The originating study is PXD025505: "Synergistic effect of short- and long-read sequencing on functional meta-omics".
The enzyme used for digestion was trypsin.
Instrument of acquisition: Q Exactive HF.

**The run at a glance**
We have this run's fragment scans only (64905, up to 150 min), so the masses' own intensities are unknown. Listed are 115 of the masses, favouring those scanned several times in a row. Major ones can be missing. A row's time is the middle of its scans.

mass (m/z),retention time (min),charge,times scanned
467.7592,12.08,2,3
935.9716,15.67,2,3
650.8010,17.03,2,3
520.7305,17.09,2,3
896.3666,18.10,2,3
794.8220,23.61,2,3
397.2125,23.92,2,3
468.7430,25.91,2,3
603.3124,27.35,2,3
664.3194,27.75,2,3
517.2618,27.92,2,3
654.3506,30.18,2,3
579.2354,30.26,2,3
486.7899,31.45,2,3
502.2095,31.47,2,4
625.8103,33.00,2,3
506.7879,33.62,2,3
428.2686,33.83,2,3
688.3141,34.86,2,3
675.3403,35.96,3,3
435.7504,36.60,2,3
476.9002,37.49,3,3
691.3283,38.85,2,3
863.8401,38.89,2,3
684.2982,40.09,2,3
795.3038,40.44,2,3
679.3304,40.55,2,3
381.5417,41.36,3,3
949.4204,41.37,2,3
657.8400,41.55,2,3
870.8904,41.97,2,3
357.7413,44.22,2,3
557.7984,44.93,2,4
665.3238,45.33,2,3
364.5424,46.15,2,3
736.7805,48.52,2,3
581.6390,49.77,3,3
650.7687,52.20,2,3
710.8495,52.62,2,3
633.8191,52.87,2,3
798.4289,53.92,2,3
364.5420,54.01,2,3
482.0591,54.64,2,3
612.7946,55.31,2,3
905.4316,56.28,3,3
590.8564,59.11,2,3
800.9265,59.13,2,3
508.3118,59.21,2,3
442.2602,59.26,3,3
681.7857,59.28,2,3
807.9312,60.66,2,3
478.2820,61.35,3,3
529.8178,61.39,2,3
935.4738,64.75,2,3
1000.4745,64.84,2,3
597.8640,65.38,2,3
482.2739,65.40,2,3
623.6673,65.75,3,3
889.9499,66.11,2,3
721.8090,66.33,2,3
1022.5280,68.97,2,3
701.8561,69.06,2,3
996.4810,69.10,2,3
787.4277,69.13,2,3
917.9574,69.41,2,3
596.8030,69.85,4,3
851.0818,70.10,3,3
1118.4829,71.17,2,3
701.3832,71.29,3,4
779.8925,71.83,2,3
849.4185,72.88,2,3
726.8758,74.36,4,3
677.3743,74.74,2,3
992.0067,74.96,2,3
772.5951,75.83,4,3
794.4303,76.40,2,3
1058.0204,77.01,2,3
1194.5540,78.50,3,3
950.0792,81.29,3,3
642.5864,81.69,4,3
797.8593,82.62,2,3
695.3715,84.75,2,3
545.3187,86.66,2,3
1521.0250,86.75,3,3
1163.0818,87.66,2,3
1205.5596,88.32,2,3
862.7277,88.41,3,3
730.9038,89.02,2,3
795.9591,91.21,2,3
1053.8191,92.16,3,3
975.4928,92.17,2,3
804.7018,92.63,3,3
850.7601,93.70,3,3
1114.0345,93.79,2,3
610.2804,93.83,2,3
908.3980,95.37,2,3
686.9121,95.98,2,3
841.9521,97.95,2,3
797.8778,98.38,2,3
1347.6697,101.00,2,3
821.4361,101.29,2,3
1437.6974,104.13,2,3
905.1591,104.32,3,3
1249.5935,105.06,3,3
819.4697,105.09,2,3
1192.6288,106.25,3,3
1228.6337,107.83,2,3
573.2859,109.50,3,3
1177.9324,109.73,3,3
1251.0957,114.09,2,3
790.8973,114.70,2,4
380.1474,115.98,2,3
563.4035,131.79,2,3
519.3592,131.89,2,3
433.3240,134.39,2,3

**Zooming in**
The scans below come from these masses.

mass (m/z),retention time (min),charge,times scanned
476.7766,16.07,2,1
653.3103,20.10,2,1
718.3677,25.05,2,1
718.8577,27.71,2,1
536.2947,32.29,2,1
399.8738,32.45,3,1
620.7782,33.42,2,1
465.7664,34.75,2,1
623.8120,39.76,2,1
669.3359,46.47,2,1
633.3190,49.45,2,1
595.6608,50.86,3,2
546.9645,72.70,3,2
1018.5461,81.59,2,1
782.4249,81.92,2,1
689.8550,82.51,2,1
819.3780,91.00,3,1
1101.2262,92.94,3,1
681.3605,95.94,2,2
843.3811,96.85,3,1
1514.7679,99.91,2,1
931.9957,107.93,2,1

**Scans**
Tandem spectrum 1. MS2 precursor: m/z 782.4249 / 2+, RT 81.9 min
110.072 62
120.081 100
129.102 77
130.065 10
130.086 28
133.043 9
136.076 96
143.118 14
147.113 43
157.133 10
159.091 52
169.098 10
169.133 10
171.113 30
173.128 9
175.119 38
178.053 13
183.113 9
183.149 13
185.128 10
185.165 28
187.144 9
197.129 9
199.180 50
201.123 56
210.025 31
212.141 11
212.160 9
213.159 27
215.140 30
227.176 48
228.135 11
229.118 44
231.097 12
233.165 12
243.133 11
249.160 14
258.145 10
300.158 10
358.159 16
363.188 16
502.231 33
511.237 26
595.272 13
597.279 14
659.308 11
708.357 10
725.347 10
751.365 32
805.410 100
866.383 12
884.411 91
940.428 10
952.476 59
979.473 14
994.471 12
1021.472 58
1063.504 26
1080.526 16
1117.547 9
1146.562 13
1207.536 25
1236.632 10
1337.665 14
Best match: LLTGVQFPMTLTDK - 99%
Matched peaks: 120.081 -> imm(F) | 805.410 -> y7 | 129.102 -> y1-18 | 952.476 -> y8 | 199.180 -> a2 | 227.176 -> b2 | 147.113 -> y1 | 130.086 -> y1-17 | 1063.504 -> y9-17 | 1080.526 -> y9 | 363.188 -> y3 | 1337.665 -> y12 | 659.308 -> PMTLTD internal | 258.145 -> TGV internal | 1236.632 -> y11 | 708.357 -> y6
Likely co-fragmented peptide: DLEWHTWGMFSR (2+), giving 175.119 -> y1 | 229.118 -> b2 | 358.159 -> b3 | 597.279 -> y5 | 884.411 -> y7 | 1207.536 -> y9

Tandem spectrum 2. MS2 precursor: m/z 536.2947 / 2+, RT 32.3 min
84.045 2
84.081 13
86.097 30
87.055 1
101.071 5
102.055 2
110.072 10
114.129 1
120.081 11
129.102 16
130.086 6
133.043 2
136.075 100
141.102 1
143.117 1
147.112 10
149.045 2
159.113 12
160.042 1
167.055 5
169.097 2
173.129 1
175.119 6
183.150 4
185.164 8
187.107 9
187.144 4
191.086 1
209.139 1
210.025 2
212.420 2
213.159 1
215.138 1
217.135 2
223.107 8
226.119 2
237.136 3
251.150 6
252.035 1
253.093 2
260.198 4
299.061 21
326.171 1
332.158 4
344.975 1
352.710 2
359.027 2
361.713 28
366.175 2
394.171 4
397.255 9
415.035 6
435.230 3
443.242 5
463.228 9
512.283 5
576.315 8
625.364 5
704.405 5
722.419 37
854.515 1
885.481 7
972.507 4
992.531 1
Best match: VSYPIN[Deamidated]HIK - 99%
Matched peaks: 136.075 -> imm(Y) | 722.419 -> y6 | 86.097 -> imm(L/I) | 361.713 -> y6(2+) | 129.102 -> y1-18 | 84.081 -> imm(K-17) | 159.113 -> a2 | 110.072 -> imm(H) | 147.112 -> y1 | 187.107 -> b2 | 463.228 -> PIN[Deamidated]H internal | 397.255 -> y3 | 576.315 -> PIN[Deamidated]HI internal | 885.481 -> y7 | 130.086 -> y1-17 | 251.150 -> HI internal | 625.364 -> y5 | 443.242 -> y7(2+) | 512.283 -> y4 | 972.507 -> y8 | 332.158 -> b3-18 | 260.198 -> y2 | 366.175 -> IN[Deamidated]H internal | 253.093 -> N[Deamidated]H internal | 169.097 -> b2-18 | 326.171 -> PIN[Deamidated] internal

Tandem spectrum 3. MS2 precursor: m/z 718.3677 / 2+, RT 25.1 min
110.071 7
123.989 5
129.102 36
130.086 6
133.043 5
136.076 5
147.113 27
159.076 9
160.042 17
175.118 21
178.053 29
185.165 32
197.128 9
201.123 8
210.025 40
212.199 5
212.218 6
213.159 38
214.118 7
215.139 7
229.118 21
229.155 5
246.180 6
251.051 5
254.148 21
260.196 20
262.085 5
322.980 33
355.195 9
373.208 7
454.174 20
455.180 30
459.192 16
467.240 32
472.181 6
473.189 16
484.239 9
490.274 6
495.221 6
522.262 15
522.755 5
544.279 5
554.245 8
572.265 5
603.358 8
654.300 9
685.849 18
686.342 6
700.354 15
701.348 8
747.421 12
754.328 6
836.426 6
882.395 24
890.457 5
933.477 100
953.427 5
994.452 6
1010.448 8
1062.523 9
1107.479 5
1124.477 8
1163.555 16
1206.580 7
Best match: IVVNGAGASATSC[Carbamidomethyl]TK - 98%
Matched peaks: 213.159 -> b2 | 129.102 -> y1-18 | 185.165 -> a2 | 147.113 -> y1 | 882.395 -> y9 | 1010.448 -> y11 | 1124.477 -> y12 | 554.245 -> y12-17(2+) | 130.086 -> y1-17 | 495.221 -> y4 | 754.328 -> y7 | 953.427 -> y10 | 133.043 -> imm(C(cam)) | 1107.479 -> y12-17
Likely co-fragmented peptide: GTLTEPGKESPYR (2+), giving 159.076 -> b2 | 175.118 -> y1 | 373.208 -> b4 | 522.262 -> y4 | 836.426 -> y7 | 933.477 -> y8 | 1062.523 -> y9 | 1163.555 -> y10

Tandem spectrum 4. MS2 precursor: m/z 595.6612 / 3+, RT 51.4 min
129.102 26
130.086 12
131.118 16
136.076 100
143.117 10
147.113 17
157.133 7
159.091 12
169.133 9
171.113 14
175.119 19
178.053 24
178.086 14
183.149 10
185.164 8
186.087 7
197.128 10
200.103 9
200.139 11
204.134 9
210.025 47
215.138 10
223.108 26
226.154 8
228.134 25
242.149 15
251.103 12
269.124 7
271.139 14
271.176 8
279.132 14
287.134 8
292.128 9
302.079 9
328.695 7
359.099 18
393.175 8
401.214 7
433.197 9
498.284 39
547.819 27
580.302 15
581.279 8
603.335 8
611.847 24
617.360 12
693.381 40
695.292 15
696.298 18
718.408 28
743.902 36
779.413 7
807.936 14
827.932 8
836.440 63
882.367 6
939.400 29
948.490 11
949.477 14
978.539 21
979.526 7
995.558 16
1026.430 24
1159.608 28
Best match: no confident match

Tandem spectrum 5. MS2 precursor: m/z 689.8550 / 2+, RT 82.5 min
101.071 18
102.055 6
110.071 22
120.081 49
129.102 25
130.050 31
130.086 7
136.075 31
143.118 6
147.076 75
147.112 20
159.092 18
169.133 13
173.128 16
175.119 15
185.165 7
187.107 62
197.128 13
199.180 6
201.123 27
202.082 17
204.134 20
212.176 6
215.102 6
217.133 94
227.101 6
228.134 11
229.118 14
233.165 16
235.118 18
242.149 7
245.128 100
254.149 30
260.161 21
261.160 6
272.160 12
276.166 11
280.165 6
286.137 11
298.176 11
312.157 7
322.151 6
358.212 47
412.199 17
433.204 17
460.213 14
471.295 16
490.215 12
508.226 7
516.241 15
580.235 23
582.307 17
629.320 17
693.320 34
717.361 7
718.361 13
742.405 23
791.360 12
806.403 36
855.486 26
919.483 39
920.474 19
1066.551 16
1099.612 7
Best match: DVPFILLM[Oxidation]NDGK isolated at M+1 - 99%
Matched peaks: 187.107 -> a2 | 120.081 -> imm(F) | 358.212 -> PFI internal | 919.483 -> y8 | 806.403 -> y7 | 693.320 -> y6 | 855.486 -> y8-64 | 129.102 -> y1-18 | 580.235 -> y5 | 742.405 -> y7-64 | 147.112 -> y1 | 204.134 -> y2 | 582.307 -> y10(2+) | 629.320 -> y6-64 | 433.204 -> y4 | 1066.551 -> y9 | 471.295 -> PFIL internal | 516.241 -> y5-64 | 130.086 -> y1-17 | 312.157 -> b3 | 1099.612 -> y10-64 | 215.102 -> b2

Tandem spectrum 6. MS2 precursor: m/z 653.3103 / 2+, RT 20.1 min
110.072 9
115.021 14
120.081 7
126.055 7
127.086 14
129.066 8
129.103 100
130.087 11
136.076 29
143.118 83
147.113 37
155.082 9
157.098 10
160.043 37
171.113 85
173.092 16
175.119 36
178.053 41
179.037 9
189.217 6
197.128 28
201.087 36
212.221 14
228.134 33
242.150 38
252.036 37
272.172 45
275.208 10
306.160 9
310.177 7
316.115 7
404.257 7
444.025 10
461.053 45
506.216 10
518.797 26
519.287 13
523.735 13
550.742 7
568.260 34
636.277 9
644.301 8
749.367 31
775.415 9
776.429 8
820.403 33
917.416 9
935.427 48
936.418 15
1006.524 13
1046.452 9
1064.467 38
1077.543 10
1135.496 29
Best match: GLAEDATDEEKK - 99%
Matched peaks: 129.103 -> y1-18 | 171.113 -> b2 | 143.118 -> a2 | 935.427 -> y8 | 1064.467 -> y9 | 242.150 -> b3 | 147.113 -> y1 | 201.087 -> AE internal | 568.260 -> y10(2+) | 820.403 -> y7 | 749.367 -> y6 | 173.092 -> AT internal | 523.735 -> y9-18(2+) | 130.087 -> y1-17 | 275.208 -> y2 | 917.416 -> y8-18 | 155.082 -> AT-18 internal | 644.301 -> p-18(2+) | 316.115 -> AED internal

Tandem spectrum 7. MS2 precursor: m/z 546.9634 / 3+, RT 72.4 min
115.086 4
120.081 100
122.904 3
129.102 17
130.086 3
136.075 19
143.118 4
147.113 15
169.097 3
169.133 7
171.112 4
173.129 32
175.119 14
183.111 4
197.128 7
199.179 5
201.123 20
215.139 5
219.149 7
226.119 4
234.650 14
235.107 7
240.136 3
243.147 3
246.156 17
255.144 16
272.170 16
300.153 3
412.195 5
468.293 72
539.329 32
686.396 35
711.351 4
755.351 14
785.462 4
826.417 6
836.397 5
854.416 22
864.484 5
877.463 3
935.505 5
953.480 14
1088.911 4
Best match: APQWTGGGVVFAPVPR - 99%
Matched peaks: 120.081 -> imm(F) | 468.293 -> y4 | 686.396 -> y6 | 539.329 -> y5 | 854.416 -> b9 | 272.170 -> y2 | 255.144 -> y2-17 | 234.650 -> y4(2+) | 175.119 -> y1 | 755.351 -> b8 | 953.480 -> b10 | 169.133 -> PV-28 internal | 197.128 -> PV internal | 826.417 -> a9 | 836.397 -> b9-18 | 412.195 -> PQW internal | 785.462 -> y7 | 226.119 -> PQ internal | 169.097 -> b2

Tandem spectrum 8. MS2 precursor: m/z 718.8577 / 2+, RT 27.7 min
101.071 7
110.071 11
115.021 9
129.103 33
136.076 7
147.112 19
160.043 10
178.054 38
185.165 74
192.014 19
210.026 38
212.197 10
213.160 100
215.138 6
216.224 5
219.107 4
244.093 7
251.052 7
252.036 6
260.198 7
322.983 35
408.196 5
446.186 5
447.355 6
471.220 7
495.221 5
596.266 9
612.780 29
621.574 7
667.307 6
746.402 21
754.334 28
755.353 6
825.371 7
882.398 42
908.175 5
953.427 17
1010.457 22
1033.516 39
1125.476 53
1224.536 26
Compared with scan 3, this peptide measures about 0.98 Da heavier. Shared peaks include scan 3's b2, y1, y4, y7, y9, y10 and y11. Moved by the same mass: scan 3's y12 to 1125.476.
Best match: IVVN[Deamidated]GAGASATSC[Carbamidomethyl]TK - 90%
Matched peaks: 213.160 -> b2 | 185.165 -> a2 | 1125.476 -> y12 | 882.398 -> y9 | 129.103 -> y1-18 | 612.780 -> y13(2+) | 754.334 -> y7 | 1224.536 -> y13 | 1010.457 -> y11 | 147.112 -> y1 | 953.427 -> y10 | 596.266 -> y5 | 244.093 -> N[Deamidated]GA internal | 825.371 -> y8 | 667.307 -> y6 | 495.221 -> y4 | 408.196 -> y3

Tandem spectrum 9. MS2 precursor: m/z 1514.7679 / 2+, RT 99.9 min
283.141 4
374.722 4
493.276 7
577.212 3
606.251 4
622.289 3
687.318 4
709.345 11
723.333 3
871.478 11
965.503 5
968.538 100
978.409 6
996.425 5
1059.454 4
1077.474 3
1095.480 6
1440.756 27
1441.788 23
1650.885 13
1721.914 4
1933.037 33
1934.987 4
Best match: TSSGGSFVASDVPNAPIPDLFPPGQITDLK isolated at M+1 - 85% or something else - 15%
Matched peaks: 968.538 -> y9 | 1933.037 -> y18 | 1440.756 -> y13 | 1650.885 -> y15 | 871.478 -> y8 | 1095.480 -> b12 | 978.409 -> b11-18 | 996.425 -> b11 | 606.251 -> b7-18 | 1721.914 -> y16 | 1077.474 -> b12-18 | 723.333 -> b8

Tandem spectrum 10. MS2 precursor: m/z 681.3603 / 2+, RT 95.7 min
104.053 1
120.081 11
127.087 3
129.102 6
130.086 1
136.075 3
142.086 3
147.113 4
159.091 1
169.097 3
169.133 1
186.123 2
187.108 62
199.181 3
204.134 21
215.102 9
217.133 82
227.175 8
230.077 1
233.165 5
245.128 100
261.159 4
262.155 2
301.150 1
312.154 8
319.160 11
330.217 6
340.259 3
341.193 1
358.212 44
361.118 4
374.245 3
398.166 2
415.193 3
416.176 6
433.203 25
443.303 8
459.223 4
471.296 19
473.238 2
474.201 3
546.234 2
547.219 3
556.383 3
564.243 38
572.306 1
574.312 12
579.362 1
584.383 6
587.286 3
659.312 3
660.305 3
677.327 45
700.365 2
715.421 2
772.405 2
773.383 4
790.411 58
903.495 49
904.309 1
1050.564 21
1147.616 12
Best match: DVPFILLMNDGK - 99%
Matched peaks: 245.128 -> PF internal | 217.133 -> PF-28 internal | 187.108 -> a2 | 790.411 -> y7 | 903.495 -> y8 | 677.327 -> y6 | 358.212 -> PFI internal | 564.243 -> y5 | 433.203 -> y4 | 1050.564 -> y9 | 204.134 -> y2 | 471.296 -> PFIL internal | 1147.616 -> y10 | 574.312 -> y10(2+) | 120.081 -> imm(F) | 319.160 -> y3 | 215.102 -> b2 | 227.175 -> IL internal | 312.154 -> b3 | 416.176 -> y4-17 | 584.383 -> PFILL internal | 129.102 -> y1-18 | 233.165 -> FI-28 internal | 459.223 -> b4 | 261.159 -> FI internal | 147.113 -> y1 | 773.383 -> y7-17 | 361.118 -> MND internal | 474.201 -> LMND internal | 340.259 -> ILL internal | 374.245 -> FIL internal | 547.219 -> y5-17 | 199.181 -> IL-28 internal | 660.305 -> y6-17 | 659.312 -> y6-18 | 415.193 -> y4-18 | 715.421 -> PFILLM internal | 546.234 -> y5-18 | 186.123 -> y2-18 | 772.405 -> y7-18 | 130.086 -> y1-17 | 572.306 -> b5 | 104.053 -> imm(M) | 301.150 -> y3-18 | 230.077 -> ND internal

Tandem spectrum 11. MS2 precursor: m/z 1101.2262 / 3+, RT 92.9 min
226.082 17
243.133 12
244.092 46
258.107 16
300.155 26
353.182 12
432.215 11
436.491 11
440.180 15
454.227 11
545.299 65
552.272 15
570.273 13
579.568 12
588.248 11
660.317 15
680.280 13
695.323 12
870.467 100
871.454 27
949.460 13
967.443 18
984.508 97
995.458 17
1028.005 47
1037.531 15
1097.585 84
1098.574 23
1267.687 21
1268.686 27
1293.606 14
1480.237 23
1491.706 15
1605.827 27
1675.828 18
Best match: ENVNLQTLGFEHVSSSYQGIINPIDIAGER isolated at M+1 - 55% or something else - 45%
Matched peaks: 870.467 -> y8 | 984.508 -> y9 | 1097.585 -> y10 | 545.299 -> y5 | 244.092 -> b2 | 1268.686 -> y12 M+1 | 300.155 -> DIA internal | 1267.687 -> y12 | 226.082 -> b2-18 | 258.107 -> AGE internal | 552.272 -> b5-18 | 440.180 -> b4-17 | 660.317 -> y6 | 432.215 -> y4

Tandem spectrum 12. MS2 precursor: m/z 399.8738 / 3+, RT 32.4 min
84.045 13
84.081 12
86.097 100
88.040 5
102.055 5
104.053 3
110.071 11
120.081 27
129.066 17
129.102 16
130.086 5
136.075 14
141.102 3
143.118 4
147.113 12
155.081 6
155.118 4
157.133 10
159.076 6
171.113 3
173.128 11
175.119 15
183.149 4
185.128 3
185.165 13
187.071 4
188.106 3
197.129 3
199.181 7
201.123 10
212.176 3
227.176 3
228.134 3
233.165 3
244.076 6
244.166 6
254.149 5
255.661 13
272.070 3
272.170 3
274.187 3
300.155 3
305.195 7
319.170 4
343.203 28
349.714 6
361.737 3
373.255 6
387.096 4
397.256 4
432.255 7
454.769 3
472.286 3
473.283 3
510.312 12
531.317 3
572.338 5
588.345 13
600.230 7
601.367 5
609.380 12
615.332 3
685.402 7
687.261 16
Best match: EC[Carbamidomethyl]DAIVHVVR - 99%
Matched peaks: 86.097 -> imm(L/I) | 175.119 -> y1 | 255.661 -> y4(2+) | 84.045 -> imm(E-18) | 609.380 -> y5 | 510.312 -> y4 | 110.071 -> imm(H) | 305.195 -> y5(2+) | 373.255 -> y3 | 88.040 -> imm(D) | 102.055 -> a1 | 397.256 -> y7(2+) | 387.096 -> b3-18 | 454.769 -> y8(2+) | 300.155 -> DAI internal | 272.070 -> b2-18 | 361.737 -> y6(2+) | 274.187 -> y2

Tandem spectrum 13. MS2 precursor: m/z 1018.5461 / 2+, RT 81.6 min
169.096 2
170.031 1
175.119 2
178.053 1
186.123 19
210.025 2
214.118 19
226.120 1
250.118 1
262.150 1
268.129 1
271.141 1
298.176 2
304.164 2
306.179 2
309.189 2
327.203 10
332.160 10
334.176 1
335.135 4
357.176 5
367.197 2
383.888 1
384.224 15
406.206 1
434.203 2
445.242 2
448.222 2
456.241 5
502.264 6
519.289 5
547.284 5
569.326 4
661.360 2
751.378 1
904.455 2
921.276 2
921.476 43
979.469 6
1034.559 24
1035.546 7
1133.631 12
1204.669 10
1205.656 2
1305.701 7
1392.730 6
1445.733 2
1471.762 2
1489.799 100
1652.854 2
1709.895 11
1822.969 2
Best match: NVLGYPSTAVLPYSQALSR - 99%
Matched peaks: 1489.799 -> y14 | 921.476 -> y8 | 1034.559 -> y9 | 186.123 -> a2 | 214.118 -> b2 | 384.224 -> b4 | 1133.631 -> y10 | 1709.895 -> y16 | 1204.669 -> y11 | 327.203 -> b3 | 1305.701 -> y12 | 1392.730 -> y13 | 456.241 -> PSTAV internal | 547.284 -> b5 | 519.289 -> a5 | 357.176 -> PSTA internal | 569.326 -> PSTAVL internal | 1445.733 -> b14-17 | 175.119 -> y1 | 1652.854 -> y15 | 1822.969 -> y17 | 367.197 -> b4-17 | 309.189 -> b3-18 | 661.360 -> y6 | 904.455 -> y8-17 | 334.176 -> LGY internal | 262.150 -> y2

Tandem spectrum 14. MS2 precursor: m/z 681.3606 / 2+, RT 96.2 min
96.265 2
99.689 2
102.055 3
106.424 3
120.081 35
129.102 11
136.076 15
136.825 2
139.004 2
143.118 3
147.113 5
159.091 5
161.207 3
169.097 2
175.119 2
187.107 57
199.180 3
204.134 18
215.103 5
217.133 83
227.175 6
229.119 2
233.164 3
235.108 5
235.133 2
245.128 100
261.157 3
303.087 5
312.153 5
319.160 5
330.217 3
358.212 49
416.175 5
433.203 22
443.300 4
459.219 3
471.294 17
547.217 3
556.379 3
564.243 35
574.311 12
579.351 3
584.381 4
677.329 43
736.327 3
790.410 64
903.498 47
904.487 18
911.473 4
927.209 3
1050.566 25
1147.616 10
The same precursor as scan 10. Recurring here: that scan's y4, y5, y6, y7, y8, y9, y10 and y10(2+).
Best match: DVPFILLMNDGK - 99%
Matched peaks: 245.128 -> PF internal | 217.133 -> PF-28 internal | 790.410 -> y7 | 187.107 -> a2 | 358.212 -> PFI internal | 903.498 -> y8 | 677.329 -> y6 | 564.243 -> y5 | 120.081 -> imm(F) | 1050.566 -> y9 | 433.203 -> y4 | 204.134 -> y2 | 471.294 -> PFIL internal | 574.311 -> y10(2+) | 129.102 -> y1-18 | 1147.616 -> y10 | 227.175 -> IL internal | 319.160 -> y3 | 312.153 -> b3 | 147.113 -> y1 | 215.103 -> b2 | 416.175 -> y4-17 | 584.381 -> PFILL internal | 199.180 -> IL-28 internal | 547.217 -> y5-17 | 459.219 -> b4

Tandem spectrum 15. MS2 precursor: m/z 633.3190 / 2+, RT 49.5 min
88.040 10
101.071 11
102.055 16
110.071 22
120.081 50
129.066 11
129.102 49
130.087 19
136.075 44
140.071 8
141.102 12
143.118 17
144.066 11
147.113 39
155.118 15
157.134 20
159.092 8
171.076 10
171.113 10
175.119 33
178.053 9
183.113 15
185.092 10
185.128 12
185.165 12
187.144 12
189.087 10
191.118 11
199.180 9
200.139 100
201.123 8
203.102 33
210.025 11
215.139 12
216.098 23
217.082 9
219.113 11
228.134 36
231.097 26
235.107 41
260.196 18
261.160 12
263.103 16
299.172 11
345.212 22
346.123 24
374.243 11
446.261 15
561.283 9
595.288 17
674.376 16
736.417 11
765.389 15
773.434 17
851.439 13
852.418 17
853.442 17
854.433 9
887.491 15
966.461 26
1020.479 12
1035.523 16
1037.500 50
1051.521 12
Best match: TEDFVIDTPTK - 99%
Matched peaks: 120.081 -> imm(F) | 129.102 -> y1-18 | 147.113 -> y1 | 203.102 -> a2 | 231.097 -> b2 | 346.123 -> b3 | 345.212 -> y3 | 130.087 -> y1-17 | 773.434 -> y7 | 674.376 -> y6 | 102.055 -> imm(E) | 1035.523 -> y9 | 446.261 -> y4 | 88.040 -> imm(D) | 561.283 -> y5

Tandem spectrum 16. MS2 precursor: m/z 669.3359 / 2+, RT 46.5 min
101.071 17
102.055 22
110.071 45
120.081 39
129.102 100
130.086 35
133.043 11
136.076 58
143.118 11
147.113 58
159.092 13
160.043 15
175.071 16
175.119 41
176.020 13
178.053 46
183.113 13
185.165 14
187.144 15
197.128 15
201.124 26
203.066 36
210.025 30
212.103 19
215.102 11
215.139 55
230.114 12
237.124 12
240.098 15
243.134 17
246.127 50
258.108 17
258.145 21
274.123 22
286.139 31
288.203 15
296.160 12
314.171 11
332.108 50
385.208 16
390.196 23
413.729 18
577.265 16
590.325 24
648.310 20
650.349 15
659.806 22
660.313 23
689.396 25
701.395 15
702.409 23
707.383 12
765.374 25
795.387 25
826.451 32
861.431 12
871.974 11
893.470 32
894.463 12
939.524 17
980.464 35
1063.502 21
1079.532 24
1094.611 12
Best match: SDEIKDFINEK - 99%
Matched peaks: 129.102 -> y1-18 | 147.113 -> y1 | 332.108 -> b3 | 120.081 -> imm(F) | 203.066 -> b2 | 130.086 -> y1-17 | 893.470 -> y7 | 765.374 -> y6 | 390.196 -> y3 | 102.055 -> imm(E) | 258.145 -> y2-18 | 175.071 -> a2 | 650.349 -> y5

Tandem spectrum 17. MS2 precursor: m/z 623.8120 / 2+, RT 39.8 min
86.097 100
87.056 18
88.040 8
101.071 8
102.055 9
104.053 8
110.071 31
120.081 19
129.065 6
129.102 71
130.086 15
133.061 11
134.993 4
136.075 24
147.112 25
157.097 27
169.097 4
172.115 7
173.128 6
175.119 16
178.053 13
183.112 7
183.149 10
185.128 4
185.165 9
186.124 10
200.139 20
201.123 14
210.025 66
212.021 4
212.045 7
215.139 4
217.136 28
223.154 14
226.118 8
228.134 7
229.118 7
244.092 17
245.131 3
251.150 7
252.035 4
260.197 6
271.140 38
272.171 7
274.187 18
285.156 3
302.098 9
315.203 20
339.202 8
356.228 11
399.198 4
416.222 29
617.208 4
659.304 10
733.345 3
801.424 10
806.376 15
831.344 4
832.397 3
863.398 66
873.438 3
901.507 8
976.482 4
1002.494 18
Best match: VGNIGFNEPGSR - 99%
Matched peaks: 86.097 -> imm(L/I) | 129.102 -> a2 | 863.398 -> y8 | 271.140 -> b3 | 416.222 -> y4 | 157.097 -> b2 | 200.139 -> NI-28 internal | 120.081 -> imm(F) | 87.056 -> imm(N) | 244.092 -> NE internal | 175.119 -> y1 | 806.376 -> y7 | 659.304 -> y6 | 102.055 -> imm(E) | 228.134 -> NI internal | 399.198 -> y4-17 | 976.482 -> y9 | 285.156 -> GNI internal

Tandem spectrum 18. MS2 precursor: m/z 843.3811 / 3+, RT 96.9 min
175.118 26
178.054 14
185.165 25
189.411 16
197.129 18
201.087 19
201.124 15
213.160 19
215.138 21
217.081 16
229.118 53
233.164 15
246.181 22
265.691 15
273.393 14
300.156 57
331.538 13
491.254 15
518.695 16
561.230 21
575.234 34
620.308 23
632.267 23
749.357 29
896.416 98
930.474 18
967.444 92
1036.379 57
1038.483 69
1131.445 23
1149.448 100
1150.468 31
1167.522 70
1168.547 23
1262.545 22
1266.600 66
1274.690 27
Best match: EDLC[Carbamidomethyl]KDC[Carbamidomethyl]DLIVEAAFEDMQVK - 99%
Matched peaks: 1149.448 -> b9 | 896.416 -> y7 | 967.444 -> y8 | 1167.522 -> y10 | 1038.483 -> y9 | 1266.600 -> y11 | 1036.379 -> b8 | 300.156 -> VEA internal | 229.118 -> DL internal | 575.234 -> b9(2+) | 749.357 -> y6 | 185.165 -> IV-28 internal | 620.308 -> y5 | 1131.445 -> b9-18 | 246.181 -> y2 | 1262.545 -> b10 | 201.087 -> EA internal | 213.160 -> IV internal | 518.695 -> b8(2+) | 217.081 -> a2 | 201.124 -> DL-28 internal

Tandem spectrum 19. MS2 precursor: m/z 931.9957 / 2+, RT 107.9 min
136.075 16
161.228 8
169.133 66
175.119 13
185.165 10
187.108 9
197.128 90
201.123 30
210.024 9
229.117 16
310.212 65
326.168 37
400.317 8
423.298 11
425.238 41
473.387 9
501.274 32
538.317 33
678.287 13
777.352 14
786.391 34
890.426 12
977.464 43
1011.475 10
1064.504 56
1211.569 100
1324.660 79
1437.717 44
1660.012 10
Best match: DIPVIIFSSLVNEEMR isolated at M+1 - 65% or N[Deamidated]IPVIIFSSLVNEEMR isolated at M+1 - 25%
Matched peaks, taking the likeliest candidate: 1211.569 -> y10 | 197.128 -> PV internal | 1324.660 -> y11 | 169.133 -> PV-28 internal | 310.212 -> IPV internal | 1064.504 -> y9 | 1437.717 -> y12 | 977.464 -> y8 | 425.238 -> b4 | 326.168 -> b3 | 538.317 -> b5 | 201.123 -> a2 | 229.117 -> b2 | 777.352 -> y6 | 175.119 -> y1 | 678.287 -> y5 | 890.426 -> y7 | 423.298 -> IPVI internal

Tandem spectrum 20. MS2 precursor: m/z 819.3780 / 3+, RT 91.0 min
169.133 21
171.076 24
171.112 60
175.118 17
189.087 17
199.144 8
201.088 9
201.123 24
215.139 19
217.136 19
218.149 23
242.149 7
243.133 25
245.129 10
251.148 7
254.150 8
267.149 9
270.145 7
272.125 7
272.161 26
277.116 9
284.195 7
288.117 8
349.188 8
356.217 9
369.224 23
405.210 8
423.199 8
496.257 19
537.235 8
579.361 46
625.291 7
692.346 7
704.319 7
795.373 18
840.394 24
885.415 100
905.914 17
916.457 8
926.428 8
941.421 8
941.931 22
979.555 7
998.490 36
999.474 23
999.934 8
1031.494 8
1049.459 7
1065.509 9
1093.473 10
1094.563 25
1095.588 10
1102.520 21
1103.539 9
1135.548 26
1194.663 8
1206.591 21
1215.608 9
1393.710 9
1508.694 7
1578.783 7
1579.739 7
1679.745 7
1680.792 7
Best match: AVTSTDAMTADWAHLPYEFMAK - 99%
Matched peaks: 885.415 -> y7 | 171.112 -> b2 | 998.490 -> y8 | 272.161 -> b3 | 1135.548 -> y9 | 201.123 -> y2-17 | 171.076 -> TS-18 internal | 840.394 -> y14(2+) | 218.149 -> y2 | 1206.591 -> y10 | 496.257 -> y4 | 189.087 -> TS internal | 905.914 -> y15(2+) | 277.116 -> EF internal | 941.421 -> y16(2+) | 288.117 -> TDA internal | 254.150 -> b3-18 | 349.188 -> y3 | 537.235 -> PYEF internal | 1049.459 -> y18(2+) | 625.291 -> y5 | 251.148 -> HL internal

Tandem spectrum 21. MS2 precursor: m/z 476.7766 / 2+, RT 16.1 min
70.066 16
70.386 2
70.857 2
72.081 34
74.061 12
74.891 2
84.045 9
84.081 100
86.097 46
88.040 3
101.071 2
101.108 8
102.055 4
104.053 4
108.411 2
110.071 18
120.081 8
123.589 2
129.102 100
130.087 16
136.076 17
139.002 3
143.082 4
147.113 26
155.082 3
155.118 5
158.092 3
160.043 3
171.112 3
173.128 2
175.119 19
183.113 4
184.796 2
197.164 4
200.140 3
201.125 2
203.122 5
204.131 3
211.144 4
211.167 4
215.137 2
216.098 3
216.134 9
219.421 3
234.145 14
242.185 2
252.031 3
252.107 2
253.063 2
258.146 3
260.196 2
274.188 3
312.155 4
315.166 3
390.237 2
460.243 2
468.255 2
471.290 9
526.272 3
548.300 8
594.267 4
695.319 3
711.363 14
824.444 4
Best match: KLYSAGVSK - 99%
Matched peaks: 129.102 -> y1-18 | 84.081 -> imm(K-17) | 86.097 -> imm(L/I) | 72.081 -> imm(V) | 147.113 -> y1 | 136.076 -> imm(Y) | 130.087 -> y1-17 | 234.145 -> y2 | 711.363 -> y7 | 216.134 -> y2-18 | 548.300 -> y6 | 101.108 -> a1 | 824.444 -> y8 | 216.098 -> SAG internal | 315.166 -> SAGV internal | 390.237 -> y4 | 468.255 -> p-17(2+) | 242.185 -> b2

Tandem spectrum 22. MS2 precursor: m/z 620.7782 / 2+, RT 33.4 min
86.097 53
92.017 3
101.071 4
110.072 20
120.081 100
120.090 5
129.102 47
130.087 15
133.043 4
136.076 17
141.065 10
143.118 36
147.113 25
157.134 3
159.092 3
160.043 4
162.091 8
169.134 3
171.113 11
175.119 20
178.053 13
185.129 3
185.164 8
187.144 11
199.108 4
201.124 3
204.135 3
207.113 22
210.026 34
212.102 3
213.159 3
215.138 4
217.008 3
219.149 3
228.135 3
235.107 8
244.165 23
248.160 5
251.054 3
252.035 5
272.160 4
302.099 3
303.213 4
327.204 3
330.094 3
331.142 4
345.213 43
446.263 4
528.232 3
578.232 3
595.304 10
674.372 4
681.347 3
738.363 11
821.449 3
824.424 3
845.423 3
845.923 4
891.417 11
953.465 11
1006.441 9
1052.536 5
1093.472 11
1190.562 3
Best match: FSDGC[Carbamidomethyl]DLTPTK - 99%
Matched peaks: 120.081 -> imm(F) | 86.097 -> imm(L/I) | 129.102 -> y1-18 | 345.213 -> y3 | 147.113 -> y1 | 207.113 -> a2 | 130.087 -> y1-17 | 187.144 -> LT-28 internal | 1093.472 -> y10 | 891.417 -> y8 | 171.113 -> TP-28 internal | 1006.441 -> y9 | 235.107 -> b2 | 248.160 -> y2 | 446.263 -> y4 | 133.043 -> imm(C(cam)) | 674.372 -> y6 | 199.108 -> TP internal | 215.138 -> LT internal | 327.204 -> y3-18

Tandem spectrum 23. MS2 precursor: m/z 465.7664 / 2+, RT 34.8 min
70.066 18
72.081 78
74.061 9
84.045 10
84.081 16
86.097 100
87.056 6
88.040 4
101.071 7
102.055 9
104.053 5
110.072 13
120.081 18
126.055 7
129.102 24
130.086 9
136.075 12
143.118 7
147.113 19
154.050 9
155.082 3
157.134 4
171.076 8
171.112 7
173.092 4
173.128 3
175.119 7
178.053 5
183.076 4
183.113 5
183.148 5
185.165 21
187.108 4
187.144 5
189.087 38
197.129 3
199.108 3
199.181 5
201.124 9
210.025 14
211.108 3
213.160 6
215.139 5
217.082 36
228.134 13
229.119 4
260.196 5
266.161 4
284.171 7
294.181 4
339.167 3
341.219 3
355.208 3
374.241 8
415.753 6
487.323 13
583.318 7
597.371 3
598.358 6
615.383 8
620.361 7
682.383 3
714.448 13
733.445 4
Best match: SEVQLNIK - 99%
Matched peaks: 86.097 -> imm(L/I) | 72.081 -> imm(V) | 189.087 -> a2 | 217.082 -> b2 | 129.102 -> y1-18 | 147.113 -> y1 | 84.081 -> imm(K-17) | 228.134 -> VQ internal | 714.448 -> y6 | 487.323 -> y4 | 84.045 -> imm(E-18) | 102.055 -> imm(E) | 130.086 -> y1-17 | 201.124 -> EV-28 internal | 615.383 -> y5 | 374.241 -> y3 | 101.071 -> imm(Q) | 87.056 -> imm(N) | 598.358 -> y5-17 | 260.196 -> y2 | 229.119 -> EV internal | 211.108 -> EV-18 internal | 341.219 -> VQL internal

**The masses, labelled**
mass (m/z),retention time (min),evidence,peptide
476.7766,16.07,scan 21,KLYSAGVSK
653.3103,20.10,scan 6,GLAEDATDEEKK
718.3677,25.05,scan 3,IVVNGAGASATSC[Carbamidomethyl]TK
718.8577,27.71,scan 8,IVVN[Deamidated]GAGASATSC[Carbamidomethyl]TK
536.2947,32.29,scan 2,VSYPIN[Deamidated]HIK
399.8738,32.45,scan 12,EC[Carbamidomethyl]DAIVHVVR
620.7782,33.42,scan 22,FSDGC[Carbamidomethyl]DLTPTK
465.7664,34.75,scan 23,SEVQLNIK
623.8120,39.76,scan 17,VGNIGFNEPGSR
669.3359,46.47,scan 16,SDEIKDFINEK
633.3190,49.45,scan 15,TEDFVIDTPTK
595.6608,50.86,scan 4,unlabelled
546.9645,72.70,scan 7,APQWTGGGVVFAPVPR
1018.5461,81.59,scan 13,NVLGYPSTAVLPYSQALSR
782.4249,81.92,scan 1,LLTGVQFPMTLTDK
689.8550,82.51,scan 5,DVPFILLM[Oxidation]NDGK isolated at M+1
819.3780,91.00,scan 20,AVTSTDAMTADWAHLPYEFMAK
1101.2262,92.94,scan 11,ENVNLQTLGFEHVSSSYQGIINPIDIAGER isolated at M+1 (uncertain)
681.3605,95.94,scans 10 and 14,DVPFILLMNDGK
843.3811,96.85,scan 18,EDLC[Carbamidomethyl]KDC[Carbamidomethyl]DLIVEAAFEDMQVK
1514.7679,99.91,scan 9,TSSGGSFVASDVPNAPIPDLFPPGQITDLK isolated at M+1
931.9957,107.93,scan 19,DIPVIIFSSLVNEEMR isolated at M+1 (uncertain)